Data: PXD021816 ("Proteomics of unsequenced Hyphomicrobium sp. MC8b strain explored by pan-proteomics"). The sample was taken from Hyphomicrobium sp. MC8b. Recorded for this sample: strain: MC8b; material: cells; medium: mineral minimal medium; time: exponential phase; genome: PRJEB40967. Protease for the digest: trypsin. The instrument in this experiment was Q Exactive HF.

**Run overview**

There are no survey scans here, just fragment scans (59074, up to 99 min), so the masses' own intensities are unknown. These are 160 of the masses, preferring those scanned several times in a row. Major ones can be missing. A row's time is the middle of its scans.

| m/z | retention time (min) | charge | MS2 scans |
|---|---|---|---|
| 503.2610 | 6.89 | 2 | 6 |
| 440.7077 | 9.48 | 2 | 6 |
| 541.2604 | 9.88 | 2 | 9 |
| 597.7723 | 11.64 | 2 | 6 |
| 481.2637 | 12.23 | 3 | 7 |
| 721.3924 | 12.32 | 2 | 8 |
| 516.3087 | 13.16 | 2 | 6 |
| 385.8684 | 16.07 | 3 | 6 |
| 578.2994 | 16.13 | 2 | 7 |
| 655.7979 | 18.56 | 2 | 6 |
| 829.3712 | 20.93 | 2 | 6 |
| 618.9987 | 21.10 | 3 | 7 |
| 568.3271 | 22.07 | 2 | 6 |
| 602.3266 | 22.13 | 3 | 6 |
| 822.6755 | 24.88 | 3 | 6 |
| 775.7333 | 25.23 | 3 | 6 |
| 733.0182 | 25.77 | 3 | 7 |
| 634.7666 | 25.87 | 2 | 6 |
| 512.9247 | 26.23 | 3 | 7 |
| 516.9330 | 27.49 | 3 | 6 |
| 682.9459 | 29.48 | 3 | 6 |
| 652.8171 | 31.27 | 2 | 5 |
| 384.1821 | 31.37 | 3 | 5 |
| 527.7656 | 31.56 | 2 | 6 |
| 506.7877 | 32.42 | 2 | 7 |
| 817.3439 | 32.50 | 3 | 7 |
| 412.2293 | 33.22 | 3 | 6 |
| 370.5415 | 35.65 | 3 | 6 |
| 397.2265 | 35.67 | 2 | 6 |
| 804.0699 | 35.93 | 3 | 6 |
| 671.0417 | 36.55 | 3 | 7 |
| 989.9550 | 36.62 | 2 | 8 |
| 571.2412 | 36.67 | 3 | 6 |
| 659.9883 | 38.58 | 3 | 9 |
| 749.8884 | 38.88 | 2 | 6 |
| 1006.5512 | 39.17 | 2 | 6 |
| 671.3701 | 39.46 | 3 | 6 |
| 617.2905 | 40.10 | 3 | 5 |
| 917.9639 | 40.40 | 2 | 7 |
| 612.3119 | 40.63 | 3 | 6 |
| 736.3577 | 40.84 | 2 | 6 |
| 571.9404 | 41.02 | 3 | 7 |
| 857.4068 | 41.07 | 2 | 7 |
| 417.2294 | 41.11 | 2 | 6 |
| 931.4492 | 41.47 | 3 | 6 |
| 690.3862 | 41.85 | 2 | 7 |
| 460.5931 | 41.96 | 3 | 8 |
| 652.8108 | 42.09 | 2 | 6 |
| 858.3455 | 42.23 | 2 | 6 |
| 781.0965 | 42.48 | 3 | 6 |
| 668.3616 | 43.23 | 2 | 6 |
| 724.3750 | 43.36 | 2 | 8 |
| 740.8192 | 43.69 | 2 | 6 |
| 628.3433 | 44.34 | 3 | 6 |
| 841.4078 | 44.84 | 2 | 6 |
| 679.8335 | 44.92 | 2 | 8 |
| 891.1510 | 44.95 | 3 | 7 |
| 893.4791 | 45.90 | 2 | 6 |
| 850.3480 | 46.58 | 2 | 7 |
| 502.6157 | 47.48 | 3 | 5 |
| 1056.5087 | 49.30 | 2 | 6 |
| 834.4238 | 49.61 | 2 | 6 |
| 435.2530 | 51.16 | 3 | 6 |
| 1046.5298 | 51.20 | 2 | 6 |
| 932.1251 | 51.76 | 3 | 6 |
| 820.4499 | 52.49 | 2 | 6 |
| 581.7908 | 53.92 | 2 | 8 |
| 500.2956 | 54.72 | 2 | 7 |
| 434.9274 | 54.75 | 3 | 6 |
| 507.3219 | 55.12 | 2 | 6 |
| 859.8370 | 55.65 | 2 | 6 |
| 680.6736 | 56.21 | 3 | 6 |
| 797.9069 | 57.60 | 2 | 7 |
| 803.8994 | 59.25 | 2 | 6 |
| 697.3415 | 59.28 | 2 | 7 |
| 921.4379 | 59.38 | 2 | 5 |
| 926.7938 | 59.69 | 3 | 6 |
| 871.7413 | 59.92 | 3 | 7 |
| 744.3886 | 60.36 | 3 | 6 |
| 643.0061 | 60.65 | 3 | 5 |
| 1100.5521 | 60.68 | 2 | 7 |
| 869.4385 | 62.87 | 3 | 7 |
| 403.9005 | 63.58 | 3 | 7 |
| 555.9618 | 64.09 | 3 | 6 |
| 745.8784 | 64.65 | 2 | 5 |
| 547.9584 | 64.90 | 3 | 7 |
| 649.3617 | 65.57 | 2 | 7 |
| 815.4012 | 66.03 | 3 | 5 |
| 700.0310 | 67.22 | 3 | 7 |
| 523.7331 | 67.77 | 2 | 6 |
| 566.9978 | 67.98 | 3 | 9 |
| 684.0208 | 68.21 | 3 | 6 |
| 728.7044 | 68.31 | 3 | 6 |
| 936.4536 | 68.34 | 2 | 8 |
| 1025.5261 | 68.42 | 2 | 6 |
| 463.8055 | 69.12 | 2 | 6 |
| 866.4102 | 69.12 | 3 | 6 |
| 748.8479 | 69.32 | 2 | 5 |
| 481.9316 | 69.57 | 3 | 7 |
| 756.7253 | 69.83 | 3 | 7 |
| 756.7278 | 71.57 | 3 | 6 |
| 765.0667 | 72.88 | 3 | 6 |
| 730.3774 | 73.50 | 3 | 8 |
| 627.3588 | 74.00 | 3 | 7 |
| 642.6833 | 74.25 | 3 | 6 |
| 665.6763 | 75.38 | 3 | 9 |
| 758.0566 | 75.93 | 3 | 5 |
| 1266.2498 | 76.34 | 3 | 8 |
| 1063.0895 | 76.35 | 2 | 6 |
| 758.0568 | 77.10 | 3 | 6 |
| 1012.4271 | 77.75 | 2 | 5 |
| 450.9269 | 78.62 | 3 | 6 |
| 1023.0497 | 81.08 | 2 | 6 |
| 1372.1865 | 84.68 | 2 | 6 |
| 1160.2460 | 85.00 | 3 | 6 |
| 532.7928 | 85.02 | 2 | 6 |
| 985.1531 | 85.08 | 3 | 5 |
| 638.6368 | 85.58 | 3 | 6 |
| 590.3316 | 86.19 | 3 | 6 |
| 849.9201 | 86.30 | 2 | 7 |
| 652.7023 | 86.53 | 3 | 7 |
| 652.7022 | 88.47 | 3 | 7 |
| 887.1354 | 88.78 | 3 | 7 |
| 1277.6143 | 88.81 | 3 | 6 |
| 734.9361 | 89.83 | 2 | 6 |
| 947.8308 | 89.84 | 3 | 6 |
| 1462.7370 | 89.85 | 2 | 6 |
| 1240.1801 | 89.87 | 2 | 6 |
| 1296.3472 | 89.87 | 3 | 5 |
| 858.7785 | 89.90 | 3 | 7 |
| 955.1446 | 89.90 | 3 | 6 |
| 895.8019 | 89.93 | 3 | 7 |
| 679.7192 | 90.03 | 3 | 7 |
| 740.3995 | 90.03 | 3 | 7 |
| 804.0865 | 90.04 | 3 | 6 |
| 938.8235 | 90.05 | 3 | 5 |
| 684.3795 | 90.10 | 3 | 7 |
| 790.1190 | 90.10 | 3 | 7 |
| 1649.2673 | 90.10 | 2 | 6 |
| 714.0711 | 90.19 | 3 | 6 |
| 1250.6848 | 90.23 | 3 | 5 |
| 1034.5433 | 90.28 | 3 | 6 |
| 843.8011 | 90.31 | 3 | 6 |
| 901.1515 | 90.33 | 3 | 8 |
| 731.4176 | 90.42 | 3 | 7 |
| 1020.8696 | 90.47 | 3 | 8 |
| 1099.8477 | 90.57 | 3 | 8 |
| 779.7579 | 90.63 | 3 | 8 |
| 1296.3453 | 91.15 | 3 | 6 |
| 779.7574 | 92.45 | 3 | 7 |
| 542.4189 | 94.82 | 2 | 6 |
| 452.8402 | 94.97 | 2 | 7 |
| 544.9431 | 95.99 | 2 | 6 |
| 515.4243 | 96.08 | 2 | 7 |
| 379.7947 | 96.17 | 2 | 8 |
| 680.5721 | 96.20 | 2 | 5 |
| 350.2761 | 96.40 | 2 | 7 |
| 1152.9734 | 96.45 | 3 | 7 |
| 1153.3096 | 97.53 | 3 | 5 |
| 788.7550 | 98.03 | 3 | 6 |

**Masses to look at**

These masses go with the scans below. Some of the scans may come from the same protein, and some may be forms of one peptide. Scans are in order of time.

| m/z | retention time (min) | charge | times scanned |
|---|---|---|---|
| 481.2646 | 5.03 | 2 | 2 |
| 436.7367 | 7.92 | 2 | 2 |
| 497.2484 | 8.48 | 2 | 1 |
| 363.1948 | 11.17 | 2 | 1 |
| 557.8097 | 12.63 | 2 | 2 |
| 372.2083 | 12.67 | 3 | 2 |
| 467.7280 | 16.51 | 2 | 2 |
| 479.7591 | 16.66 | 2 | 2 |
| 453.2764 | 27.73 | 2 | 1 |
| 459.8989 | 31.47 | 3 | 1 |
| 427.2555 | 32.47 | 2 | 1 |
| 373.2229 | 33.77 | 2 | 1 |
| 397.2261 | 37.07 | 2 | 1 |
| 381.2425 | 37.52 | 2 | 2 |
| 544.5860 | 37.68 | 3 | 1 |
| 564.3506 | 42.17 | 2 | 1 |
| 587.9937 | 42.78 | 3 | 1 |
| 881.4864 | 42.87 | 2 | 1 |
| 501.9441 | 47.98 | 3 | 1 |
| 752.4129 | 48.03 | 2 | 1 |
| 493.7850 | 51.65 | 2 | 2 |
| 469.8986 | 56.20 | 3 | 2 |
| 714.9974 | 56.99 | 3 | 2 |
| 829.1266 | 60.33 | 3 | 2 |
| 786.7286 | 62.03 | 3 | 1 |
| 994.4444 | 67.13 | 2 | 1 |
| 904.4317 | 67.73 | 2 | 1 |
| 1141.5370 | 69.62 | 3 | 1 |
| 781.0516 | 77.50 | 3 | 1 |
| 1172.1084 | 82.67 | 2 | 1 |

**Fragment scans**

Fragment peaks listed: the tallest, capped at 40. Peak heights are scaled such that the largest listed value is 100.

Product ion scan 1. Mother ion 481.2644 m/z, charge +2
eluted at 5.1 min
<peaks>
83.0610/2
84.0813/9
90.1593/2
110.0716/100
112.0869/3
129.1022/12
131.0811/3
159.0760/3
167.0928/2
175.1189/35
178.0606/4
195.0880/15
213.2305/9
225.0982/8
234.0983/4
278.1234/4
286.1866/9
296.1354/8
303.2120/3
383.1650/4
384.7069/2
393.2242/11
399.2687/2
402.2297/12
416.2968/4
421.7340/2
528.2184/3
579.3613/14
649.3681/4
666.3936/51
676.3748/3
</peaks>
Candidate: TGHSYIKR
P(correct): 0.99
Alternatives: n/a
Interpreted peaks: 84.0813 -> imm. K-NH3; 110.0716 -> imm. H; 112.0869 -> imm. R-NH3; 131.0811 -> a2; 159.0760 -> b2; 167.0928 -> GH-CO internal; 175.1189 -> y1; 195.0880 -> GH internal; 225.0982 -> HS internal; 278.1234 -> b3-H2O; 286.1866 -> y2-NH3; 296.1354 -> b3; 303.2120 -> y2; 383.1650 -> b4; 393.2242 -> y6-H2O²⁺; 399.2687 -> y3-NH3; 402.2297 -> y6²⁺; 416.2968 -> y3; 421.7340 -> y7-H2O²⁺; 528.2184 -> b5-H2O; 579.3613 -> y4; 649.3681 -> y5-NH3; 666.3936 -> y5

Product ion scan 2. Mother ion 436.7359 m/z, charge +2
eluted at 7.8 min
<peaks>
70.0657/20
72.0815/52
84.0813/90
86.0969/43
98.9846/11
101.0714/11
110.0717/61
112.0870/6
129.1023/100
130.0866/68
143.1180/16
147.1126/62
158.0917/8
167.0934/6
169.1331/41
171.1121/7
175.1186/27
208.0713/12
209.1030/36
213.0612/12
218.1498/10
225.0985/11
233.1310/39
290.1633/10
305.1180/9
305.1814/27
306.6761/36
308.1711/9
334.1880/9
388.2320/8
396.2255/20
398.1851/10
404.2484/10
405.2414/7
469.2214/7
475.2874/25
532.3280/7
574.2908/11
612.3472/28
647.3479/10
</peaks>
Candidate: M[+15.9949]LHAVSAK
P(correct): 0.99
Alternatives: n/a
Interpreted peaks: 72.0815 -> imm. V; 84.0813 -> imm. K-NH3; 86.0969 -> imm. L/I; 110.0717 -> imm. H; 129.1023 -> y1-H2O; 130.0866 -> y1-NH3; 143.1180 -> AV-CO internal; 147.1126 -> y1; 171.1121 -> AV internal; 209.1030 -> HA internal; 218.1498 -> y2; 233.1310 -> a2; 305.1814 -> y3; 306.6761 -> y6²⁺; 308.1711 -> HAV internal; 334.1880 -> b3-CH4SO; 398.1851 -> b3; 404.2484 -> y4; 469.2214 -> b4; 475.2874 -> y5; 612.3472 -> y6

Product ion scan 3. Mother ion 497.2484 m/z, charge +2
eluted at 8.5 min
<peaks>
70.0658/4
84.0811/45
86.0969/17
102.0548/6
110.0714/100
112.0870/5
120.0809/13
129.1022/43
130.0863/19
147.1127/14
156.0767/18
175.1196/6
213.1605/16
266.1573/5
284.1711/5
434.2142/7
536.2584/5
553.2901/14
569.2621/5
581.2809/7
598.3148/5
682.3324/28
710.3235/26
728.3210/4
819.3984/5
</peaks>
Candidate: RYNFEHK
P(correct): 0.95
Alternatives: n/a
Interpreted peaks: 84.0811 -> imm. K-NH3; 102.0548 -> imm. E; 110.0714 -> imm. H; 112.0870 -> imm. R-NH3; 120.0809 -> imm. F; 129.1022 -> y1-H2O; 130.0863 -> y1-NH3; 147.1127 -> y1; 284.1711 -> y2; 434.2142 -> b3; 553.2901 -> a4; 581.2809 -> b4; 682.3324 -> a5; 710.3235 -> b5

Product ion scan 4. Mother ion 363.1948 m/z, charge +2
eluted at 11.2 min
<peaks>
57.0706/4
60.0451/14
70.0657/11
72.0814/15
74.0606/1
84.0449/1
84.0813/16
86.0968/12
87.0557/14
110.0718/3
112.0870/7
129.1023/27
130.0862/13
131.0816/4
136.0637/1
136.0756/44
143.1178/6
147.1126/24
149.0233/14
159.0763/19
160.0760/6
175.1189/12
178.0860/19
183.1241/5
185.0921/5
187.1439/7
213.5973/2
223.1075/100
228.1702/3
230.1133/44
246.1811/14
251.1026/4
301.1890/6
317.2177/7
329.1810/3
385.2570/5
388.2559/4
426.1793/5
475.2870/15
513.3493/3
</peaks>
Candidate: SYSAAVK
P(correct): 0.90
Alternatives: n/a
Interpreted peaks: 60.0451 -> a1; 72.0814 -> imm. V; 84.0813 -> imm. K-NH3; 129.1023 -> y1-H2O; 130.0862 -> y1-NH3; 131.0816 -> SA-CO internal; 136.0756 -> imm. Y; 147.1126 -> y1; 159.0763 -> SA internal; 223.1075 -> a2; 228.1702 -> y2-H2O; 230.1133 -> SAA internal; 246.1811 -> y2; 251.1026 -> b2; 317.2177 -> y3; 329.1810 -> SAAV internal; 388.2559 -> y4; 475.2870 -> y5

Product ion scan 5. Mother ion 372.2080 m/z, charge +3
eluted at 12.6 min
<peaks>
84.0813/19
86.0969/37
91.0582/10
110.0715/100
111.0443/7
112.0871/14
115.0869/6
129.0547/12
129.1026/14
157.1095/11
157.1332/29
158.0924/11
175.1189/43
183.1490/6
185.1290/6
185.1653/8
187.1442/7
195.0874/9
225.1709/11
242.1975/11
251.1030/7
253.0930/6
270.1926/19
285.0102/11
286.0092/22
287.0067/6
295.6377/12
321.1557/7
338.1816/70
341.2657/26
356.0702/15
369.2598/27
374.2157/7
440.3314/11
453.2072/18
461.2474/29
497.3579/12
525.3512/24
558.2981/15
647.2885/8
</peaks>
Candidate: RLVVGHDYR
P(correct): 0.50
Alternatives: RIVVGHDYR, probability 0.50
Mass alone cannot separate the I and L versions.
Interpreted peaks for the leading candidate: 86.0969 -> imm. L/I; 110.0715 -> imm. H; 112.0871 -> imm. R-NH3; 157.1095 -> y1-H2O; 158.0924 -> y1-NH3; 175.1189 -> y1; 195.0874 -> GH internal; 242.1975 -> a2; 253.0930 -> HD internal; 270.1926 -> b2; 295.6377 -> y4²⁺; 321.1557 -> y2-NH3; 338.1816 -> y2; 341.2657 -> a3; 369.2598 -> b3; 453.2072 -> y3; 497.3579 -> a5; 525.3512 -> b5; 647.2885 -> y5

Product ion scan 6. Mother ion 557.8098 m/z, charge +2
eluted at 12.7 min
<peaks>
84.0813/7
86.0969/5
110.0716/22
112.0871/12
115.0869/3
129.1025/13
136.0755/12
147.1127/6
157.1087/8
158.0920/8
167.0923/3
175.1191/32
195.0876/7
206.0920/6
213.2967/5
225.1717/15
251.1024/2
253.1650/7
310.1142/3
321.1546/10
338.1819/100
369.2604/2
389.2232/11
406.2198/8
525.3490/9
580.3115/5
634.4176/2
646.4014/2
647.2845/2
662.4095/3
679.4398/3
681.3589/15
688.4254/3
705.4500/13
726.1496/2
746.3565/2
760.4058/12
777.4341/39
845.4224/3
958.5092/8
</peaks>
Candidate: RLVVGHDYR
P(correct): 0.50
Alternatives: RIVVGHDYR, probability 0.50
Mass alone cannot separate the I and L versions.
Interpreted peaks for the leading candidate: 86.0969 -> imm. L/I; 110.0716 -> imm. H; 112.0871 -> imm. R-NH3; 136.0755 -> imm. Y; 157.1087 -> y1-H2O; 158.0920 -> y1-NH3; 167.0923 -> GH-CO internal; 175.1191 -> y1; 195.0876 -> GH internal; 253.1650 -> b2-NH3; 310.1142 -> GHD internal; 321.1546 -> y2-NH3; 338.1819 -> y2; 369.2604 -> b3; 389.2232 -> b7²⁺; 525.3490 -> b5; 634.4176 -> a6; 647.2845 -> y5; 662.4095 -> b6; 746.3565 -> y6; 760.4058 -> b7-NH3; 777.4341 -> b7; 845.4224 -> y7; 958.5092 -> y8

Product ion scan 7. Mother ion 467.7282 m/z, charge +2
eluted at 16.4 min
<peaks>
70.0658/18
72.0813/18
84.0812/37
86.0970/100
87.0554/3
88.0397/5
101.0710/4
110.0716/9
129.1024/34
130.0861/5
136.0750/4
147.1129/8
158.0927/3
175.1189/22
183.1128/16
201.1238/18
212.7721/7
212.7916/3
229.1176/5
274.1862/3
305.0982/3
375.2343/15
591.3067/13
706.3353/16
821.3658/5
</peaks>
Candidate: LDDTDTVR
P(correct): 0.99
Alternatives: n/a
Interpreted peaks: 72.0813 -> imm. V; 86.0970 -> imm. L/I; 88.0397 -> imm. D; 158.0927 -> y1-NH3; 175.1189 -> y1; 201.1238 -> a2; 229.1176 -> b2; 274.1862 -> y2; 375.2343 -> y3; 591.3067 -> y5; 706.3353 -> y6; 821.3658 -> y7

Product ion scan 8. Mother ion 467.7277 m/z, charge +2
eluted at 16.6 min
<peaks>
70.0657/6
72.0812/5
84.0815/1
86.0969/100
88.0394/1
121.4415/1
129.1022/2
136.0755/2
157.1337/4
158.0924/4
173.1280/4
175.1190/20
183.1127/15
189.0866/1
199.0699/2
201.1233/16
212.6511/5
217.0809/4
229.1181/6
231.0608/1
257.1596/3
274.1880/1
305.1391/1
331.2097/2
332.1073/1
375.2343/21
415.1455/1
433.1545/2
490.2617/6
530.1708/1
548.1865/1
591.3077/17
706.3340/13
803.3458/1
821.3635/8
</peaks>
The same precursor as scan 7 and at about the same time. The peaks in common include that scan's b2, y1, y2, y3, y5, y6 and y7.
Candidate: LDDTDTVR
P(correct): 0.99
Alternatives: n/a
Interpreted peaks: 72.0812 -> imm. V; 86.0969 -> imm. L/I; 88.0394 -> imm. D; 158.0924 -> y1-NH3; 175.1190 -> y1; 189.0866 -> DT-CO internal; 199.0699 -> DT-H2O internal; 201.1233 -> a2; 217.0809 -> DT internal; 229.1181 -> b2; 231.0608 -> DD internal; 257.1596 -> y2-NH3; 274.1880 -> y2; 332.1073 -> DDT internal; 375.2343 -> y3; 433.1545 -> DTDT internal; 490.2617 -> y4; 591.3077 -> y5; 706.3340 -> y6; 803.3458 -> y7-H2O; 821.3635 -> y7

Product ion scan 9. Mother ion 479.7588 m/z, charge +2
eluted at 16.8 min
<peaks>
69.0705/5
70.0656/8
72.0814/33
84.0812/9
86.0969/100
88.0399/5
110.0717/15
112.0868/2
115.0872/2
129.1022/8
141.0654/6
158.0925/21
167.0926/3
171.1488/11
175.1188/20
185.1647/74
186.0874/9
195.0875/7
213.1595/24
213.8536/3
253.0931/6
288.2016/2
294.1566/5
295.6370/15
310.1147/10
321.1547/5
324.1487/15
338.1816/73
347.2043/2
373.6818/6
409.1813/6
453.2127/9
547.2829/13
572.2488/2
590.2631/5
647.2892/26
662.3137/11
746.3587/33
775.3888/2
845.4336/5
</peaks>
Candidate: LVVGHDYR
P(correct): 0.50
Alternatives: IVVGHDYR, probability 0.50
Mass alone cannot separate the I and L versions.
Interpreted peaks for the leading candidate: 72.0814 -> imm. V; 86.0969 -> imm. L/I; 88.0399 -> imm. D; 110.0717 -> imm. H; 112.0868 -> imm. R-NH3; 158.0925 -> y1-NH3; 167.0926 -> GH-CO internal; 175.1188 -> y1; 185.1647 -> a2; 195.0875 -> GH internal; 213.1595 -> b2; 253.0931 -> HD internal; 294.1566 -> VGH internal; 295.6370 -> y4²⁺; 310.1147 -> GHD internal; 321.1547 -> y2-NH3; 324.1487 -> y5²⁺; 338.1816 -> y2; 373.6818 -> y6²⁺; 409.1813 -> VGHD internal; 453.2127 -> y3; 590.2631 -> y4; 647.2892 -> y5; 746.3587 -> y6; 845.4336 -> y7

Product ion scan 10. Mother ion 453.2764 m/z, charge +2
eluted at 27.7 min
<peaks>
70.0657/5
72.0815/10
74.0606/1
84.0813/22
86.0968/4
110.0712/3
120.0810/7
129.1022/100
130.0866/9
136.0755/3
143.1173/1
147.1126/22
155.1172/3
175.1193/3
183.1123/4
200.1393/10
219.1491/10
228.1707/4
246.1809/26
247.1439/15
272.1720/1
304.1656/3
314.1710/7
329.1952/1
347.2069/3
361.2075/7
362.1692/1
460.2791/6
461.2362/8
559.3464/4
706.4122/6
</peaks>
Candidate: AKFVVDVK
P(correct): 0.99
Alternatives: n/a
Interpreted peaks: 72.0815 -> imm. V; 84.0813 -> imm. K-NH3; 120.0810 -> imm. F; 129.1022 -> y1-H2O; 130.0866 -> y1-NH3; 147.1126 -> y1; 183.1123 -> b2-NH3; 200.1393 -> b2; 228.1707 -> y2-H2O; 246.1809 -> y2; 314.1710 -> VVD internal; 329.1952 -> b3-H2O; 347.2069 -> b3; 361.2075 -> y3; 460.2791 -> y4; 461.2362 -> FVVD internal; 559.3464 -> y5; 706.4122 -> y6

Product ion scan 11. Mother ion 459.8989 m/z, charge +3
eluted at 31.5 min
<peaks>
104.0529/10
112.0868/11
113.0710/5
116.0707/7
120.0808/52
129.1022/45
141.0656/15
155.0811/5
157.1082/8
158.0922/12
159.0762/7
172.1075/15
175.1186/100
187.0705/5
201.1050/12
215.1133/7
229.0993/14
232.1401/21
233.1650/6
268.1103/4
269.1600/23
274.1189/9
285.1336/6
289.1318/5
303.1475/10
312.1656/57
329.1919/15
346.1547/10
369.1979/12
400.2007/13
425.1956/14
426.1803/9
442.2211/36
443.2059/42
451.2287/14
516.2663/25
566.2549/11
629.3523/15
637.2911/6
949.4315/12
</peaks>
Candidate: ADLKPNTADFER at M+1
P(correct): 0.99
Alternatives: n/a
Interpreted peaks: 112.0868 -> imm. R-NH3; 120.0808 -> imm. F; 157.1082 -> y1-H2O; 158.0922 -> y1-NH3; 159.0762 -> a2; 175.1186 -> y1; 187.0705 -> b2; 451.2287 -> y3; 566.2549 -> y4; 637.2911 -> y5; 949.4315 -> y8

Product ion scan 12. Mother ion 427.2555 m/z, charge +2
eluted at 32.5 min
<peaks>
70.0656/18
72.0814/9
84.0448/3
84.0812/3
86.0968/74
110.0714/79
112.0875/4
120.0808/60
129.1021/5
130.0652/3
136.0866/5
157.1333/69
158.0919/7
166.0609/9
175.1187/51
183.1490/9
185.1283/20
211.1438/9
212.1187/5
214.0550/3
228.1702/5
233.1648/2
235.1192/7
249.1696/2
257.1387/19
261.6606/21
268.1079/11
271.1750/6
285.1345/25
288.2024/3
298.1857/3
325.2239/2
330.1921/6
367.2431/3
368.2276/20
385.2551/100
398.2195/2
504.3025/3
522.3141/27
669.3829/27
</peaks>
Candidate: ALFHPLR
P(correct): 0.98
Alternatives: n/a
Interpreted peaks: 70.0656 -> imm. P; 86.0968 -> imm. L/I; 110.0714 -> imm. H; 112.0875 -> imm. R-NH3; 120.0808 -> imm. F; 157.1333 -> a2; 158.0919 -> y1-NH3; 175.1187 -> y1; 183.1490 -> PL-CO internal; 185.1283 -> b2; 211.1438 -> PL internal; 235.1192 -> HP internal; 257.1387 -> FH-CO internal; 261.6606 -> y4²⁺; 271.1750 -> y2-NH3; 285.1345 -> FH internal; 288.2024 -> y2; 367.2431 -> y3-H2O; 368.2276 -> y3-NH3; 385.2551 -> y3; 398.2195 -> LFH internal; 504.3025 -> y4-H2O; 522.3141 -> y4; 669.3829 -> y5

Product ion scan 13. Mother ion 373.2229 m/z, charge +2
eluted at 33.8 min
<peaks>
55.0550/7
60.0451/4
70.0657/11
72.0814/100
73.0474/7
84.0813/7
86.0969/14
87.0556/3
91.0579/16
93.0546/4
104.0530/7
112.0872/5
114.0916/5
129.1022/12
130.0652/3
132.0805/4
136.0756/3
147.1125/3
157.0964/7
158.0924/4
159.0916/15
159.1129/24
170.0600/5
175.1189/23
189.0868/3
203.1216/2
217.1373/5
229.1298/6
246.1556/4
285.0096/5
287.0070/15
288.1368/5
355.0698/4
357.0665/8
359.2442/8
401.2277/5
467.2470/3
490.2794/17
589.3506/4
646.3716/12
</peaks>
Candidate: VGVMLAR
P(correct): 0.99
Alternatives: n/a
Interpreted peaks: 72.0814 -> imm. V; 86.0969 -> imm. L/I; 104.0530 -> imm. M; 112.0872 -> imm. R-NH3; 129.1022 -> a2; 157.0964 -> b2; 158.0924 -> y1-NH3; 175.1189 -> y1; 229.1298 -> y2-NH3; 246.1556 -> y2; 288.1368 -> GVM internal; 359.2442 -> y3; 490.2794 -> y4; 589.3506 -> y5; 646.3716 -> y6

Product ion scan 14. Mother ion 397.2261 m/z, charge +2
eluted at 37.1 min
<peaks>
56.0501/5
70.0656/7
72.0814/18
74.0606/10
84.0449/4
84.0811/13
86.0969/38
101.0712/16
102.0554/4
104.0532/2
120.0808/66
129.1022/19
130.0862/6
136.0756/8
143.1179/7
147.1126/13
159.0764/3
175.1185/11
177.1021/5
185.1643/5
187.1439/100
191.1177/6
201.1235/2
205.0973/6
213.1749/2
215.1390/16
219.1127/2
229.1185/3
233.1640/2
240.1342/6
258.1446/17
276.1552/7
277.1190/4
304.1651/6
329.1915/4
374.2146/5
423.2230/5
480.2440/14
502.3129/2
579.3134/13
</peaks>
Candidate: TLVGFEK
P(correct): 0.99
Alternatives: n/a
Interpreted peaks: 72.0814 -> imm. V; 74.0606 -> a1; 84.0449 -> imm. E-H2O; 84.0811 -> imm. K-NH3; 86.0969 -> imm. L/I; 102.0554 -> imm. E; 120.0808 -> imm. F; 129.1022 -> y1-H2O; 130.0862 -> y1-NH3; 147.1126 -> y1; 177.1021 -> GF-CO internal; 187.1439 -> a2; 205.0973 -> GF internal; 215.1390 -> b2; 258.1446 -> y2-H2O; 276.1552 -> y2; 277.1190 -> FE internal; 304.1651 -> VGF internal; 423.2230 -> y3; 480.2440 -> y4; 579.3134 -> y5

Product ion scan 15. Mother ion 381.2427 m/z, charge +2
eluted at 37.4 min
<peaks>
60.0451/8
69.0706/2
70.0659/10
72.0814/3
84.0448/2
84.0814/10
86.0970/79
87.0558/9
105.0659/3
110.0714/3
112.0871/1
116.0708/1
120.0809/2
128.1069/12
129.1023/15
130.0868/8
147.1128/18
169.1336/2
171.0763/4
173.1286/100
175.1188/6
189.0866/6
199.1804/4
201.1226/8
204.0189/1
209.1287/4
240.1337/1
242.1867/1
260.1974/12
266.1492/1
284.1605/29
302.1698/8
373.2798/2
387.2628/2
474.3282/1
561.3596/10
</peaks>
Candidate: SISTLIK
P(correct): 0.99
Alternatives: n/a
Interpreted peaks: 60.0451 -> a1; 84.0814 -> imm. K-NH3; 86.0970 -> imm. L/I; 129.1023 -> y1-H2O; 130.0868 -> y1-NH3; 147.1128 -> y1; 171.0763 -> ST-H2O internal; 173.1286 -> a2; 189.0866 -> ST internal; 201.1226 -> b2; 242.1867 -> y2-H2O; 260.1974 -> y2; 284.1605 -> IST-H2O internal; 302.1698 -> IST internal; 373.2798 -> y3; 474.3282 -> y4; 561.3596 -> y5

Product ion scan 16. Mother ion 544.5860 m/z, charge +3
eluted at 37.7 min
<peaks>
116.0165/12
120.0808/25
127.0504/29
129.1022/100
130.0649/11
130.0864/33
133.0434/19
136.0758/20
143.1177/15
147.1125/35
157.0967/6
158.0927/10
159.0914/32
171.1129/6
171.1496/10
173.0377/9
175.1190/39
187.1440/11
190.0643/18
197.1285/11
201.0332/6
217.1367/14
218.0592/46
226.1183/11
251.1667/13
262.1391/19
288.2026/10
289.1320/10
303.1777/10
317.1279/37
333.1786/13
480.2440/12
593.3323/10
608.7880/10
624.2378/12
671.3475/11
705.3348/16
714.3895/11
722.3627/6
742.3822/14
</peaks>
Candidate: C[+57.0215]GVVANDGHEIFADK
P(correct): 0.99
Alternatives: n/a
Interpreted peaks: 120.0808 -> imm. F; 129.1022 -> y1-H2O; 130.0864 -> y1-NH3; 133.0434 -> a1; 143.1177 -> VA-CO internal; 147.1125 -> y1; 157.0967 -> GV internal; 171.1129 -> VA internal; 190.0643 -> a2; 218.0592 -> b2; 262.1391 -> y2; 289.1320 -> a3; 317.1279 -> b3; 333.1786 -> y3; 480.2440 -> y4; 593.3323 -> y5; 608.7880 -> y11²⁺; 722.3627 -> y6

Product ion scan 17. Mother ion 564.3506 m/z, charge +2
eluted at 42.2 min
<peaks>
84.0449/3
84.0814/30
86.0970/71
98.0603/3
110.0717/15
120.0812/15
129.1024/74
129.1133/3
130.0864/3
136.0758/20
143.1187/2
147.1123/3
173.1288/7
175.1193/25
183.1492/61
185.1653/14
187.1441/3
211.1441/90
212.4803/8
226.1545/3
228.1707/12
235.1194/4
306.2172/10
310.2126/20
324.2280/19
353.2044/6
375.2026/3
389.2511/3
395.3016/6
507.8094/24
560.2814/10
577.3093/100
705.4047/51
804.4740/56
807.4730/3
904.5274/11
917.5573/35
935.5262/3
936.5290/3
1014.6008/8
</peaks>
Candidate: LPLVKPTGFR
P(correct): 0.99
Alternatives: n/a
Interpreted peaks: 84.0814 -> imm. K-NH3; 86.0970 -> imm. L/I; 120.0812 -> imm. F; 129.1133 -> imm. R; 175.1193 -> y1; 183.1492 -> a2; 211.1441 -> b2; 226.1545 -> KP internal; 228.1707 -> VK internal; 306.2172 -> b3-H2O; 310.2126 -> PLV internal; 324.2280 -> b3; 353.2044 -> y6²⁺; 507.8094 -> y9²⁺; 560.2814 -> y5-NH3; 577.3093 -> y5; 705.4047 -> y6; 804.4740 -> y7; 917.5573 -> y8; 1014.6008 -> y9

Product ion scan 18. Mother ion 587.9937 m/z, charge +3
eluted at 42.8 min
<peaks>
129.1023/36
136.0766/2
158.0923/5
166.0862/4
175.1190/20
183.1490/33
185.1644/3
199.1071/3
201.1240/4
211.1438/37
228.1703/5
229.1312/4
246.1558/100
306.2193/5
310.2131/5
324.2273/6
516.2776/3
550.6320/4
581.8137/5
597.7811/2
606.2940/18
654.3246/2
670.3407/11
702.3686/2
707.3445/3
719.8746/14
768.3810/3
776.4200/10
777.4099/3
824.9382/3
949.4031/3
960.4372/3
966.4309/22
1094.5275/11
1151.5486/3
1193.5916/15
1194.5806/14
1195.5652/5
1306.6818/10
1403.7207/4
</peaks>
Compared with scan 17, the neutral mass is about 634.27 Da heavier. The peaks in common include that scan's b2, b3 and y1. Shifted by that mass, divided by the ion's charge: that scan's y6²⁺ to 670.3407 (y11²⁺ here), y9²⁺ to 824.9382 (y14²⁺ here).
Candidate: LPLVKPTGFREYDAR
P(correct): 0.99
Alternatives: n/a
Interpreted peaks: 136.0766 -> imm. Y; 158.0923 -> y1-NH3; 175.1190 -> y1; 183.1490 -> a2; 199.1071 -> PT internal; 211.1438 -> b2; 228.1703 -> VK internal; 229.1312 -> y2-NH3; 246.1558 -> y2; 306.2193 -> b3-H2O; 310.2131 -> PLV internal; 324.2273 -> b3; 597.7811 -> y10-NH3²⁺; 606.2940 -> y10²⁺; 670.3407 -> y11²⁺; 719.8746 -> y12²⁺; 776.4200 -> y13²⁺; 824.9382 -> y14²⁺

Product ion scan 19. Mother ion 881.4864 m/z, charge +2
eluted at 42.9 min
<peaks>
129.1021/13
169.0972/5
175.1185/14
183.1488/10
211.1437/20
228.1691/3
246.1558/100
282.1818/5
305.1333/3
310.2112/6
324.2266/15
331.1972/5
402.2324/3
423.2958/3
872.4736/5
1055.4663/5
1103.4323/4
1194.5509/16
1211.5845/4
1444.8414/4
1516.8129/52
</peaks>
The same neutral mass as scan 18, in a different charge state and at about the same time. Recurring here: scan 18's b2, b3, y1 and y2.
Candidate: LPLVKPTGFREYDAR
P(correct): 0.90
Alternatives: n/a
Interpreted peaks: 175.1185 -> y1; 183.1488 -> a2; 211.1437 -> b2; 228.1691 -> VK internal; 246.1558 -> y2; 310.2112 -> PLV internal; 324.2266 -> b3; 423.2958 -> b4; 872.4736 -> parent-H2O²⁺; 1194.5509 -> y10-NH3; 1211.5845 -> y10; 1516.8129 -> b13

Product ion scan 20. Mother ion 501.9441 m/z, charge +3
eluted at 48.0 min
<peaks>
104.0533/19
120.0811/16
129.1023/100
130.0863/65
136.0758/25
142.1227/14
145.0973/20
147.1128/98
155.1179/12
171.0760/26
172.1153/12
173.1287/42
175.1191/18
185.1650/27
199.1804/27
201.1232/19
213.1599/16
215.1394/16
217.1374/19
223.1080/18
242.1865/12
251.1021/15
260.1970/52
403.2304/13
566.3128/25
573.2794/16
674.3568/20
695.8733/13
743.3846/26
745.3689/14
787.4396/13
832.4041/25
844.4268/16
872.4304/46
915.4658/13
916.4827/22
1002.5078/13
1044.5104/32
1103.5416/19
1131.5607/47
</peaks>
Candidate: ISTAPGRFDVAELK
P(correct): 0.90
Alternatives: n/a
Interpreted peaks: 120.0811 -> imm. F; 129.1023 -> y1-H2O; 130.0863 -> y1-NH3; 147.1128 -> y1; 173.1287 -> a2; 201.1232 -> b2; 242.1865 -> y2-H2O; 260.1970 -> y2; 566.3128 -> y10²⁺; 573.2794 -> PGRFD internal; 695.8733 -> y13²⁺

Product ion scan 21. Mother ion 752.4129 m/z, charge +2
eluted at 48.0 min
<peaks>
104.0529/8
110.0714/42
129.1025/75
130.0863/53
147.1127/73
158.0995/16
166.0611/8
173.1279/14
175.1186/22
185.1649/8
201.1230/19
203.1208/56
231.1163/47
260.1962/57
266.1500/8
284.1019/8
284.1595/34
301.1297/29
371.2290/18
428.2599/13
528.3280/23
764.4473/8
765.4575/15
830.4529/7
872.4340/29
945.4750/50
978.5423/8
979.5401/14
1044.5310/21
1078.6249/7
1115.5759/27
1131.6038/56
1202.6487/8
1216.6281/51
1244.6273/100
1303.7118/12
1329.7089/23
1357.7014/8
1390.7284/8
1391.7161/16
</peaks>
The same neutral mass as scan 20, at another charge and at about the same time. The peaks in common include that scan's b2, y1 and y2.
Candidate: ISTAPGRFDVAELK
P(correct): 0.99
Alternatives: n/a
Interpreted peaks: 129.1025 -> y1-H2O; 130.0863 -> y1-NH3; 147.1127 -> y1; 173.1279 -> a2; 201.1230 -> b2; 260.1962 -> y2; 284.1595 -> b3-H2O; 371.2290 -> y3-H2O; 830.4529 -> b8; 945.4750 -> b9; 1044.5310 -> b10; 1115.5759 -> b11; 1131.6038 -> y10; 1202.6487 -> y11; 1216.6281 -> a12; 1244.6273 -> b12; 1303.7118 -> y12; 1329.7089 -> a13; 1357.7014 -> b13; 1390.7284 -> y13

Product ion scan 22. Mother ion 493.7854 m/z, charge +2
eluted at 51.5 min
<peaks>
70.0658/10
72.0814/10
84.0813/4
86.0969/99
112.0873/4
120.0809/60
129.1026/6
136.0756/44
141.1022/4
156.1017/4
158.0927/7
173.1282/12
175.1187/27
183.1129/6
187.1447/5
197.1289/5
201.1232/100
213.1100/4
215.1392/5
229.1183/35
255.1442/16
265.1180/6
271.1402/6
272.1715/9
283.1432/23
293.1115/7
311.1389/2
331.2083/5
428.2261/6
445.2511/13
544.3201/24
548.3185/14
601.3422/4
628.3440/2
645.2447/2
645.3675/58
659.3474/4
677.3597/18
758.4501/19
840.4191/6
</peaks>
Candidate: DLITVNGVR
P(correct): 0.99
Alternatives: n/a
Interpreted peaks: 72.0814 -> imm. V; 86.0969 -> imm. L/I; 112.0873 -> imm. R-NH3; 158.0927 -> y1-NH3; 175.1187 -> y1; 187.1447 -> IT-CO internal; 197.1289 -> IT-H2O internal; 201.1232 -> a2; 215.1392 -> IT internal; 229.1183 -> b2; 271.1402 -> VNG internal; 331.2083 -> y3; 428.2261 -> y4-NH3; 445.2511 -> y4; 544.3201 -> y5; 628.3440 -> y6-NH3; 645.3675 -> y6; 758.4501 -> y7

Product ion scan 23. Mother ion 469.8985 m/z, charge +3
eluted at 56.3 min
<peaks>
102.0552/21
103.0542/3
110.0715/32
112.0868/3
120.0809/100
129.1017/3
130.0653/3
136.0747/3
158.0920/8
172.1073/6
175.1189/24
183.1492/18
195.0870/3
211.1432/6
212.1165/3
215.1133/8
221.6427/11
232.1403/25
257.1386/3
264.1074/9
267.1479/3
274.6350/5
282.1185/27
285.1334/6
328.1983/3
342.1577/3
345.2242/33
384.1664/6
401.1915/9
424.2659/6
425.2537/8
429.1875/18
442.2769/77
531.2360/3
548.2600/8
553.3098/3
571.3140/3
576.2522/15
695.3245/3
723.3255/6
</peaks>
Candidate: SGHFFFNEPLGR
P(correct): 0.99
Alternatives: n/a
Interpreted peaks: 102.0552 -> imm. E; 110.0715 -> imm. H; 112.0868 -> imm. R-NH3; 120.0809 -> imm. F; 158.0920 -> y1-NH3; 175.1189 -> y1; 183.1492 -> PL-CO internal; 195.0870 -> GH internal; 211.1432 -> PL internal; 215.1133 -> y2-NH3; 221.6427 -> y4²⁺; 232.1403 -> y2; 257.1386 -> HF-CO internal; 264.1074 -> b3-H2O; 282.1185 -> b3; 285.1334 -> HF internal; 328.1983 -> y3-NH3; 342.1577 -> GHF internal; 345.2242 -> y3; 401.1915 -> a4; 424.2659 -> y4-H2O; 425.2537 -> y4-NH3; 429.1875 -> b4; 442.2769 -> y4; 548.2600 -> a5; 553.3098 -> y5-H2O; 571.3140 -> y5; 576.2522 -> b5; 695.3245 -> a6; 723.3255 -> b6

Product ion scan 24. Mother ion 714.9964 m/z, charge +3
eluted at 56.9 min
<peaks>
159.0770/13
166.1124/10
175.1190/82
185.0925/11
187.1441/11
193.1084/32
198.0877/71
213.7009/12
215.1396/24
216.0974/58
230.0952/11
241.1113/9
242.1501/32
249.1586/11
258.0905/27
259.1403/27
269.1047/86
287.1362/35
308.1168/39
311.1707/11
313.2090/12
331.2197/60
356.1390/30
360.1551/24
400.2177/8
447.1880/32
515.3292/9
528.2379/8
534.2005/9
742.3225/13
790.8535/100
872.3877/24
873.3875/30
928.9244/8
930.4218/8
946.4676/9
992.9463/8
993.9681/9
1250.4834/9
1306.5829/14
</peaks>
Candidate: ASGALYPC[+57.0215]FETEEELDRR
P(correct): 0.99
Alternatives: n/a
Interpreted peaks: 159.0770 -> b2; 166.1124 -> y2²⁺; 175.1190 -> y1; 198.0877 -> b3-H2O; 216.0974 -> b3; 230.0952 -> PC[+57.0215]-CO internal; 242.1501 -> GAL internal; 258.0905 -> PC[+57.0215] internal; 259.1403 -> a4; 287.1362 -> b4; 313.2090 -> y2-H2O; 331.2197 -> y2; 400.2177 -> b5; 534.2005 -> PC[+57.0215]FE internal; 742.3225 -> y11²⁺; 790.8535 -> y12²⁺; 872.3877 -> y13²⁺; 928.9244 -> y14²⁺; 946.4676 -> y7; 992.9463 -> y16²⁺; 1306.5829 -> y10-NH3

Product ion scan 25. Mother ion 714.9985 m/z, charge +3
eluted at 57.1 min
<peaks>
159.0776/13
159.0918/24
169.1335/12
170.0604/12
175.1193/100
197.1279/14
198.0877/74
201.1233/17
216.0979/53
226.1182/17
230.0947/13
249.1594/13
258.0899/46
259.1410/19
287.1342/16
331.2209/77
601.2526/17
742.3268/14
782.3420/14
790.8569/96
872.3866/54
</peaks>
Same precursor as scan 24 and at about the same time. The peaks in common include scan 24's b2, b3, b4, y1, y2, y11²⁺, y12²⁺ and y13²⁺.
Candidate: ASGALYPC[+57.0215]FETEEELDRR
P(correct): 0.90
Alternatives: n/a
Interpreted peaks: 159.0776 -> b2; 175.1193 -> y1; 198.0877 -> b3-H2O; 216.0979 -> b3; 230.0947 -> PC[+57.0215]-CO internal; 258.0899 -> PC[+57.0215] internal; 259.1410 -> a4; 287.1342 -> b4; 331.2209 -> y2; 742.3268 -> y11²⁺; 782.3420 -> y12-NH3²⁺; 790.8569 -> y12²⁺; 872.3866 -> y13²⁺

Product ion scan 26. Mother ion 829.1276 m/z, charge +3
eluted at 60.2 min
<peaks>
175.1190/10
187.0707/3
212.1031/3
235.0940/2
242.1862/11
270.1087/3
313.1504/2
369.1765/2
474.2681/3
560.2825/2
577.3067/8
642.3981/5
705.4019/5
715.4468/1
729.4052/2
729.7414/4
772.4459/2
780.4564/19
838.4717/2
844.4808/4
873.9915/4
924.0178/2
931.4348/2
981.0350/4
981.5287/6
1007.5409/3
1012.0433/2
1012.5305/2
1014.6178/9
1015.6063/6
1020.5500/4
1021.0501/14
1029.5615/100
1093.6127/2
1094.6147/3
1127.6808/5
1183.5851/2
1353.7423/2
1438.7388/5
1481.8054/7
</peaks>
Against scan 17, the neutral mass is about 1357.67 Da heavier. Shared peaks include scan 17's y1, y5, y6 and y9.
Candidate: ADLKPNTADFERLPLVKPTGFR
P(correct): 0.99
Alternatives: n/a
Interpreted peaks: 175.1190 -> y1; 187.0707 -> b2; 212.1031 -> PN internal; 242.1862 -> LK internal; 313.1504 -> PNT internal; 560.2825 -> y5-NH3; 577.3067 -> y5; 642.3981 -> y11²⁺; 705.4019 -> y6; 729.4052 -> y19³⁺; 780.4564 -> y13²⁺; 924.0178 -> y16²⁺; 981.0350 -> y17²⁺; 981.5287 -> y17²⁺ M+1; 1014.6178 -> y9; 1020.5500 -> y18-H2O²⁺; 1021.0501 -> y18-NH3²⁺; 1029.5615 -> y18²⁺; 1093.6127 -> y19²⁺; 1127.6808 -> y10

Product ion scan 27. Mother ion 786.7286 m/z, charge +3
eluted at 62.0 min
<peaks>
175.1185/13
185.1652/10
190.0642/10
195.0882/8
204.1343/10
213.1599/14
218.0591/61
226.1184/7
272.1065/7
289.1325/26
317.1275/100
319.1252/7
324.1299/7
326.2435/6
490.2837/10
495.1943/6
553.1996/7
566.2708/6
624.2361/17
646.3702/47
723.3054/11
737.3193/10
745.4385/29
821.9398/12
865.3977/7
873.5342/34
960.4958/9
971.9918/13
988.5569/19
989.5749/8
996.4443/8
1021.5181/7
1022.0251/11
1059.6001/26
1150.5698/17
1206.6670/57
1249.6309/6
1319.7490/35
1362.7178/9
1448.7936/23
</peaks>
Against scan 16, this peptide measures about 726.43 Da heavier. The peaks in common include that scan's b2 and b3. Shifted by that mass: scan 16's y1 to 873.5342 (y8 here), y2 to 988.5569 (y9 here), y3 to 1059.6001 (y10 here), y4 to 1206.6670 (y11 here), y5 to 1319.7490 (y12 here).
Candidate: C[+57.0215]GVVANDGHEIFADKVGVMLAR
P(correct): 0.99
Alternatives: n/a
Interpreted peaks: 175.1185 -> y1; 190.0642 -> a2; 195.0882 -> GH internal; 218.0591 -> b2; 289.1325 -> a3; 317.1275 -> b3; 324.1299 -> GHE internal; 490.2837 -> y4; 646.3702 -> y6; 745.4385 -> y7; 821.9398 -> y15²⁺; 873.5342 -> y8; 971.9918 -> y18²⁺; 988.5569 -> y9; 1021.5181 -> y19²⁺; 1022.0251 -> y19²⁺ M+1; 1059.6001 -> y10; 1206.6670 -> y11; 1319.7490 -> y12; 1448.7936 -> y13

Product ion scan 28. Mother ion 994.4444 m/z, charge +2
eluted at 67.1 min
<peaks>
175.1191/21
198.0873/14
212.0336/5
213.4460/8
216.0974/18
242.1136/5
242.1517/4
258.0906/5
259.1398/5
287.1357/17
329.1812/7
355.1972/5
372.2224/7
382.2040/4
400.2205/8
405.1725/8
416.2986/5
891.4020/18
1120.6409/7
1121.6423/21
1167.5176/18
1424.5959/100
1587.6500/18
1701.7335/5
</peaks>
Candidate: ASGALYPC[+57.0215]FETEEELDR at M+1
P(correct): 0.90
Alternatives: n/a
Interpreted peaks: 175.1191 -> y1; 198.0873 -> b3-H2O; 216.0974 -> b3; 242.1517 -> GAL internal; 258.0906 -> PC[+57.0215] internal; 259.1398 -> a4; 287.1357 -> b4; 329.1812 -> SGAL internal; 372.2224 -> a5; 382.2040 -> b5-H2O; 400.2205 -> b5; 891.4020 -> y7; 1167.5176 -> y9; 1424.5959 -> y11; 1587.6500 -> y12

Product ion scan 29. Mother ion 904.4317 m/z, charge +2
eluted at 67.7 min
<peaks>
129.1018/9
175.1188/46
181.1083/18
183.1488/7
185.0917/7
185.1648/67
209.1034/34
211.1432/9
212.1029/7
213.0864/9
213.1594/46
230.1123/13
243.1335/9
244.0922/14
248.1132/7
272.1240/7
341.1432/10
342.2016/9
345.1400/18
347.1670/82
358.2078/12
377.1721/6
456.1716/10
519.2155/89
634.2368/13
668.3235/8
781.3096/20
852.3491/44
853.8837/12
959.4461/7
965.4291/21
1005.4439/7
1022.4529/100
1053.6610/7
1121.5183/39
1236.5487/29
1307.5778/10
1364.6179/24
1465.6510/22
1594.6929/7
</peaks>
Candidate: VLETGADVGLAFDGDGDR at M+1
P(correct): 0.99
Alternatives: n/a
Interpreted peaks: 175.1188 -> y1; 185.1648 -> a2; 212.1029 -> TGA-H2O internal; 213.1594 -> b2; 230.1123 -> TGA internal; 243.1335 -> LE internal; 244.0922 -> GAD internal; 272.1240 -> DVG internal; 342.2016 -> b3; 345.1400 -> TGAD internal; 347.1670 -> y3; 519.2155 -> y5; 634.2368 -> y6; 668.3235 -> b7-H2O; 781.3096 -> y7; 852.3491 -> y8; 965.4291 -> y9; 1022.4529 -> y10; 1121.5183 -> y11; 1236.5487 -> y12; 1307.5778 -> y13; 1465.6510 -> y15; 1594.6929 -> y16

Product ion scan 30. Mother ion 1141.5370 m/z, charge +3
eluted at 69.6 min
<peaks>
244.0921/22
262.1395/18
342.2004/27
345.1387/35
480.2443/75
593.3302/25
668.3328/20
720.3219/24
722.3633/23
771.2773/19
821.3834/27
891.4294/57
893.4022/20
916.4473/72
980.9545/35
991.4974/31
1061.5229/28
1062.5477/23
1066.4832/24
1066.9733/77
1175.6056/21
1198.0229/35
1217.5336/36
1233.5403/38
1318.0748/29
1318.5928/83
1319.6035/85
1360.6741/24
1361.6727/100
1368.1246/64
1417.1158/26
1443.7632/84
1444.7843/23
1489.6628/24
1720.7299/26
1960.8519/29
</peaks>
Candidate: VLETGADVGLAFDGDGDRC[+57.0215]GVVAN[+0.9840]DGHEIFADK at M+2
P(correct): 0.90
Alternatives: n/a
Interpreted peaks: 244.0921 -> GAD internal; 262.1395 -> y2; 342.2004 -> b3; 345.1387 -> TGAD internal; 480.2443 -> y4; 593.3302 -> y5; 668.3328 -> b7-H2O; 722.3633 -> y6; 916.4473 -> y8; 980.9545 -> y18²⁺; 1066.9733 -> y20²⁺; 1198.0229 -> y22²⁺; 1217.5336 -> y11; 1233.5403 -> y23²⁺; 1318.5928 -> y25²⁺; 1368.1246 -> y26²⁺; 1417.1158 -> y27-NH3²⁺; 1489.6628 -> y29²⁺; 1960.8519 -> y18

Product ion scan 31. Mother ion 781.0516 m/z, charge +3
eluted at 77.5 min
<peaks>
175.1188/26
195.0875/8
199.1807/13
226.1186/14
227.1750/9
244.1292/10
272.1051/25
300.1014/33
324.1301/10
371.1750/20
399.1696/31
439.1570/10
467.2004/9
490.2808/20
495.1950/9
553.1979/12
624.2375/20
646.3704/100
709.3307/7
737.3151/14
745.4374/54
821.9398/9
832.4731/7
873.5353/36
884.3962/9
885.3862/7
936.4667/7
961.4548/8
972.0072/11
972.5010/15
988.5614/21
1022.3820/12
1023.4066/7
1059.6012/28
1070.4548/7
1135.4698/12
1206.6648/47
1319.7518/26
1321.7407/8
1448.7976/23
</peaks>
Against scan 27, the neutral mass is about 17.03 Da lighter. The peaks in common include scan 27's y7, y8, y9, y10, y11, y12, y13 and y15²⁺. Shifted by that mass: that scan's b3 to 300.1014.
Candidate: C[+39.9949]GVVANDGHEIFADKVGVMLAR
P(correct): 0.70
Alternatives: n/a
Interpreted peaks: 175.1188 -> y1; 195.0875 -> GH internal; 244.1292 -> DK internal; 272.1051 -> a3; 300.1014 -> b3; 324.1301 -> GHE internal; 371.1750 -> a4; 399.1696 -> b4; 439.1570 -> DGHE internal; 490.2808 -> y4; 646.3704 -> y6; 745.4374 -> y7; 821.9398 -> y15²⁺; 873.5353 -> y8; 936.4667 -> y17²⁺; 988.5614 -> y9; 1059.6012 -> y10; 1206.6648 -> y11; 1319.7518 -> y12; 1448.7976 -> y13

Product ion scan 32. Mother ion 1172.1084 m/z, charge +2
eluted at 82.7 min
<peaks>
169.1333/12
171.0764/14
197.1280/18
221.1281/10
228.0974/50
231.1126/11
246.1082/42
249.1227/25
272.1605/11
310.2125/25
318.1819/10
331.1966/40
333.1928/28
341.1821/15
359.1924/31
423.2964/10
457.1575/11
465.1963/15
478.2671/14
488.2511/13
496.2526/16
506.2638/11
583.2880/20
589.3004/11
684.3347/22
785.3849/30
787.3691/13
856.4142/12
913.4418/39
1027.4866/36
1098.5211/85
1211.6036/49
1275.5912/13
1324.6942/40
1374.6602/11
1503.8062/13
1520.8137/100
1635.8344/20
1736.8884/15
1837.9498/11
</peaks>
Candidate: unidentified

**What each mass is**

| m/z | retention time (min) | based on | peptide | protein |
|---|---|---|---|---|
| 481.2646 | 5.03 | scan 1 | TGHSYIKR | Phosphomannomutase / phosphoglucomutase (A0A1I7NWU2) |
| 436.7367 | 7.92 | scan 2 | M[+15.9949]LHAVSAK | Phosphomannomutase / phosphoglucomutase (A0A1I7NWU2) |
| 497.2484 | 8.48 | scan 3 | RYNFEHK | Phosphomannomutase / phosphoglucomutase (A0A1I7NWU2) |
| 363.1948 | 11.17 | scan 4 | SYSAAVK | Phosphomannomutase / phosphoglucomutase (A0A1I7NWU2) |
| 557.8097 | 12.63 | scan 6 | RLVVGHDYR (I or L uncertain) | Phosphomannomutase / phosphoglucomutase (A0A1I7NWU2) |
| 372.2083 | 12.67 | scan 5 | RLVVGHDYR (I or L uncertain) | Phosphomannomutase / phosphoglucomutase (A0A1I7NWU2) |
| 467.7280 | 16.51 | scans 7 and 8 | LDDTDTVR | gltX |
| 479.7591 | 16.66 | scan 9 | LVVGHDYR (I or L uncertain) | Phosphomannomutase / phosphoglucomutase (A0A1I7NWU2) |
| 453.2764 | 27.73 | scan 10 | AKFVVDVK | Phosphomannomutase / phosphoglucomutase (A0A1I7NWU2) |
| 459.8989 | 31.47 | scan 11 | ADLKPNTADFER at M+1 | Phosphomannomutase / phosphoglucomutase (A0A1I7NWU2) |
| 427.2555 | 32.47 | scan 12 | ALFHPLR | gltX |
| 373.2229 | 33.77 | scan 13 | VGVMLAR | Phosphomannomutase / phosphoglucomutase (A0A1I7NWU2) |
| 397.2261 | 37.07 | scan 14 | TLVGFEK | Phosphomannomutase / phosphoglucomutase (A0A1I7NWU2) |
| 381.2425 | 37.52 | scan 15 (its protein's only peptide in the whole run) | SISTLIK | Patatin-like phospholipase (A0A1I7MY31) (rests on one peptide) |
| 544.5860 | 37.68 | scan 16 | C[+57.0215]GVVANDGHEIFADK | Phosphomannomutase / phosphoglucomutase (A0A1I7NWU2) |
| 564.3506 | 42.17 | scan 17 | LPLVKPTGFR | Phosphomannomutase / phosphoglucomutase (A0A1I7NWU2) |
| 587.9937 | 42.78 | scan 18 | LPLVKPTGFREYDAR | Phosphomannomutase / phosphoglucomutase (A0A1I7NWU2) |
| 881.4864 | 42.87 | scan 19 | LPLVKPTGFREYDAR | Phosphomannomutase / phosphoglucomutase (A0A1I7NWU2) |
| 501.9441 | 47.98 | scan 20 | ISTAPGRFDVAELK | gltX |
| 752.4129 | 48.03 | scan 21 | ISTAPGRFDVAELK | gltX |
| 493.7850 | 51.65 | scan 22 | DLITVNGVR | a variant or close relative of Phosphomannomutase / phosphoglucomutase (A0A1I7NWU2) |
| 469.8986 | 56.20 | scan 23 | SGHFFFNEPLGR | Phosphomannomutase / phosphoglucomutase (A0A1I7NWU2) |
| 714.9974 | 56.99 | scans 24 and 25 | ASGALYPC[+57.0215]FETEEELDRR | gltX |
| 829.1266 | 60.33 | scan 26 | ADLKPNTADFERLPLVKPTGFR | Phosphomannomutase / phosphoglucomutase (A0A1I7NWU2) |
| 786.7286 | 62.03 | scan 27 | C[+57.0215]GVVANDGHEIFADKVGVMLAR | Phosphomannomutase / phosphoglucomutase (A0A1I7NWU2) |
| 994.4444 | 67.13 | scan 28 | ASGALYPC[+57.0215]FETEEELDR at M+1 | gltX |
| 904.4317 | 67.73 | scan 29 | VLETGADVGLAFDGDGDR at M+1 | Phosphomannomutase / phosphoglucomutase (A0A1I7NWU2) |
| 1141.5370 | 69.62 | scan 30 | VLETGADVGLAFDGDGDRC[+57.0215]GVVAN[+0.9840]DGHEIFADK at M+2 | Phosphomannomutase / phosphoglucomutase (A0A1I7NWU2) |
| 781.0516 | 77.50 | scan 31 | C[+39.9949]GVVANDGHEIFADKVGVMLAR (uncertain) | Phosphomannomutase / phosphoglucomutase (A0A1I7NWU2), if the peptide is right |
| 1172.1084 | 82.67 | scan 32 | not assigned | - |

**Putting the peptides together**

- Scans 1, 2, 3, 4, 5, 6, 9, 10, 11, 13, 14, 16, 17, 18, 19, 22, 23, 26, 27, 29 and 30: 19 peptides of Phosphomannomutase / phosphoglucomutase (SAMN04488557_4163, A0A1I7NWU2, Hyphomicrobium facile) or of its close relatives. Scan 31 may belong here too.
- Scans 7, 8, 12, 20, 21, 24, 25 and 28: 5 peptides of Glutamate--tRNA ligase (gltX, A0A1I7NWT8, Hyphomicrobium facile). These scans cover residues 41-48, 90-107, 305-318 and 417-423 of its 456 residues.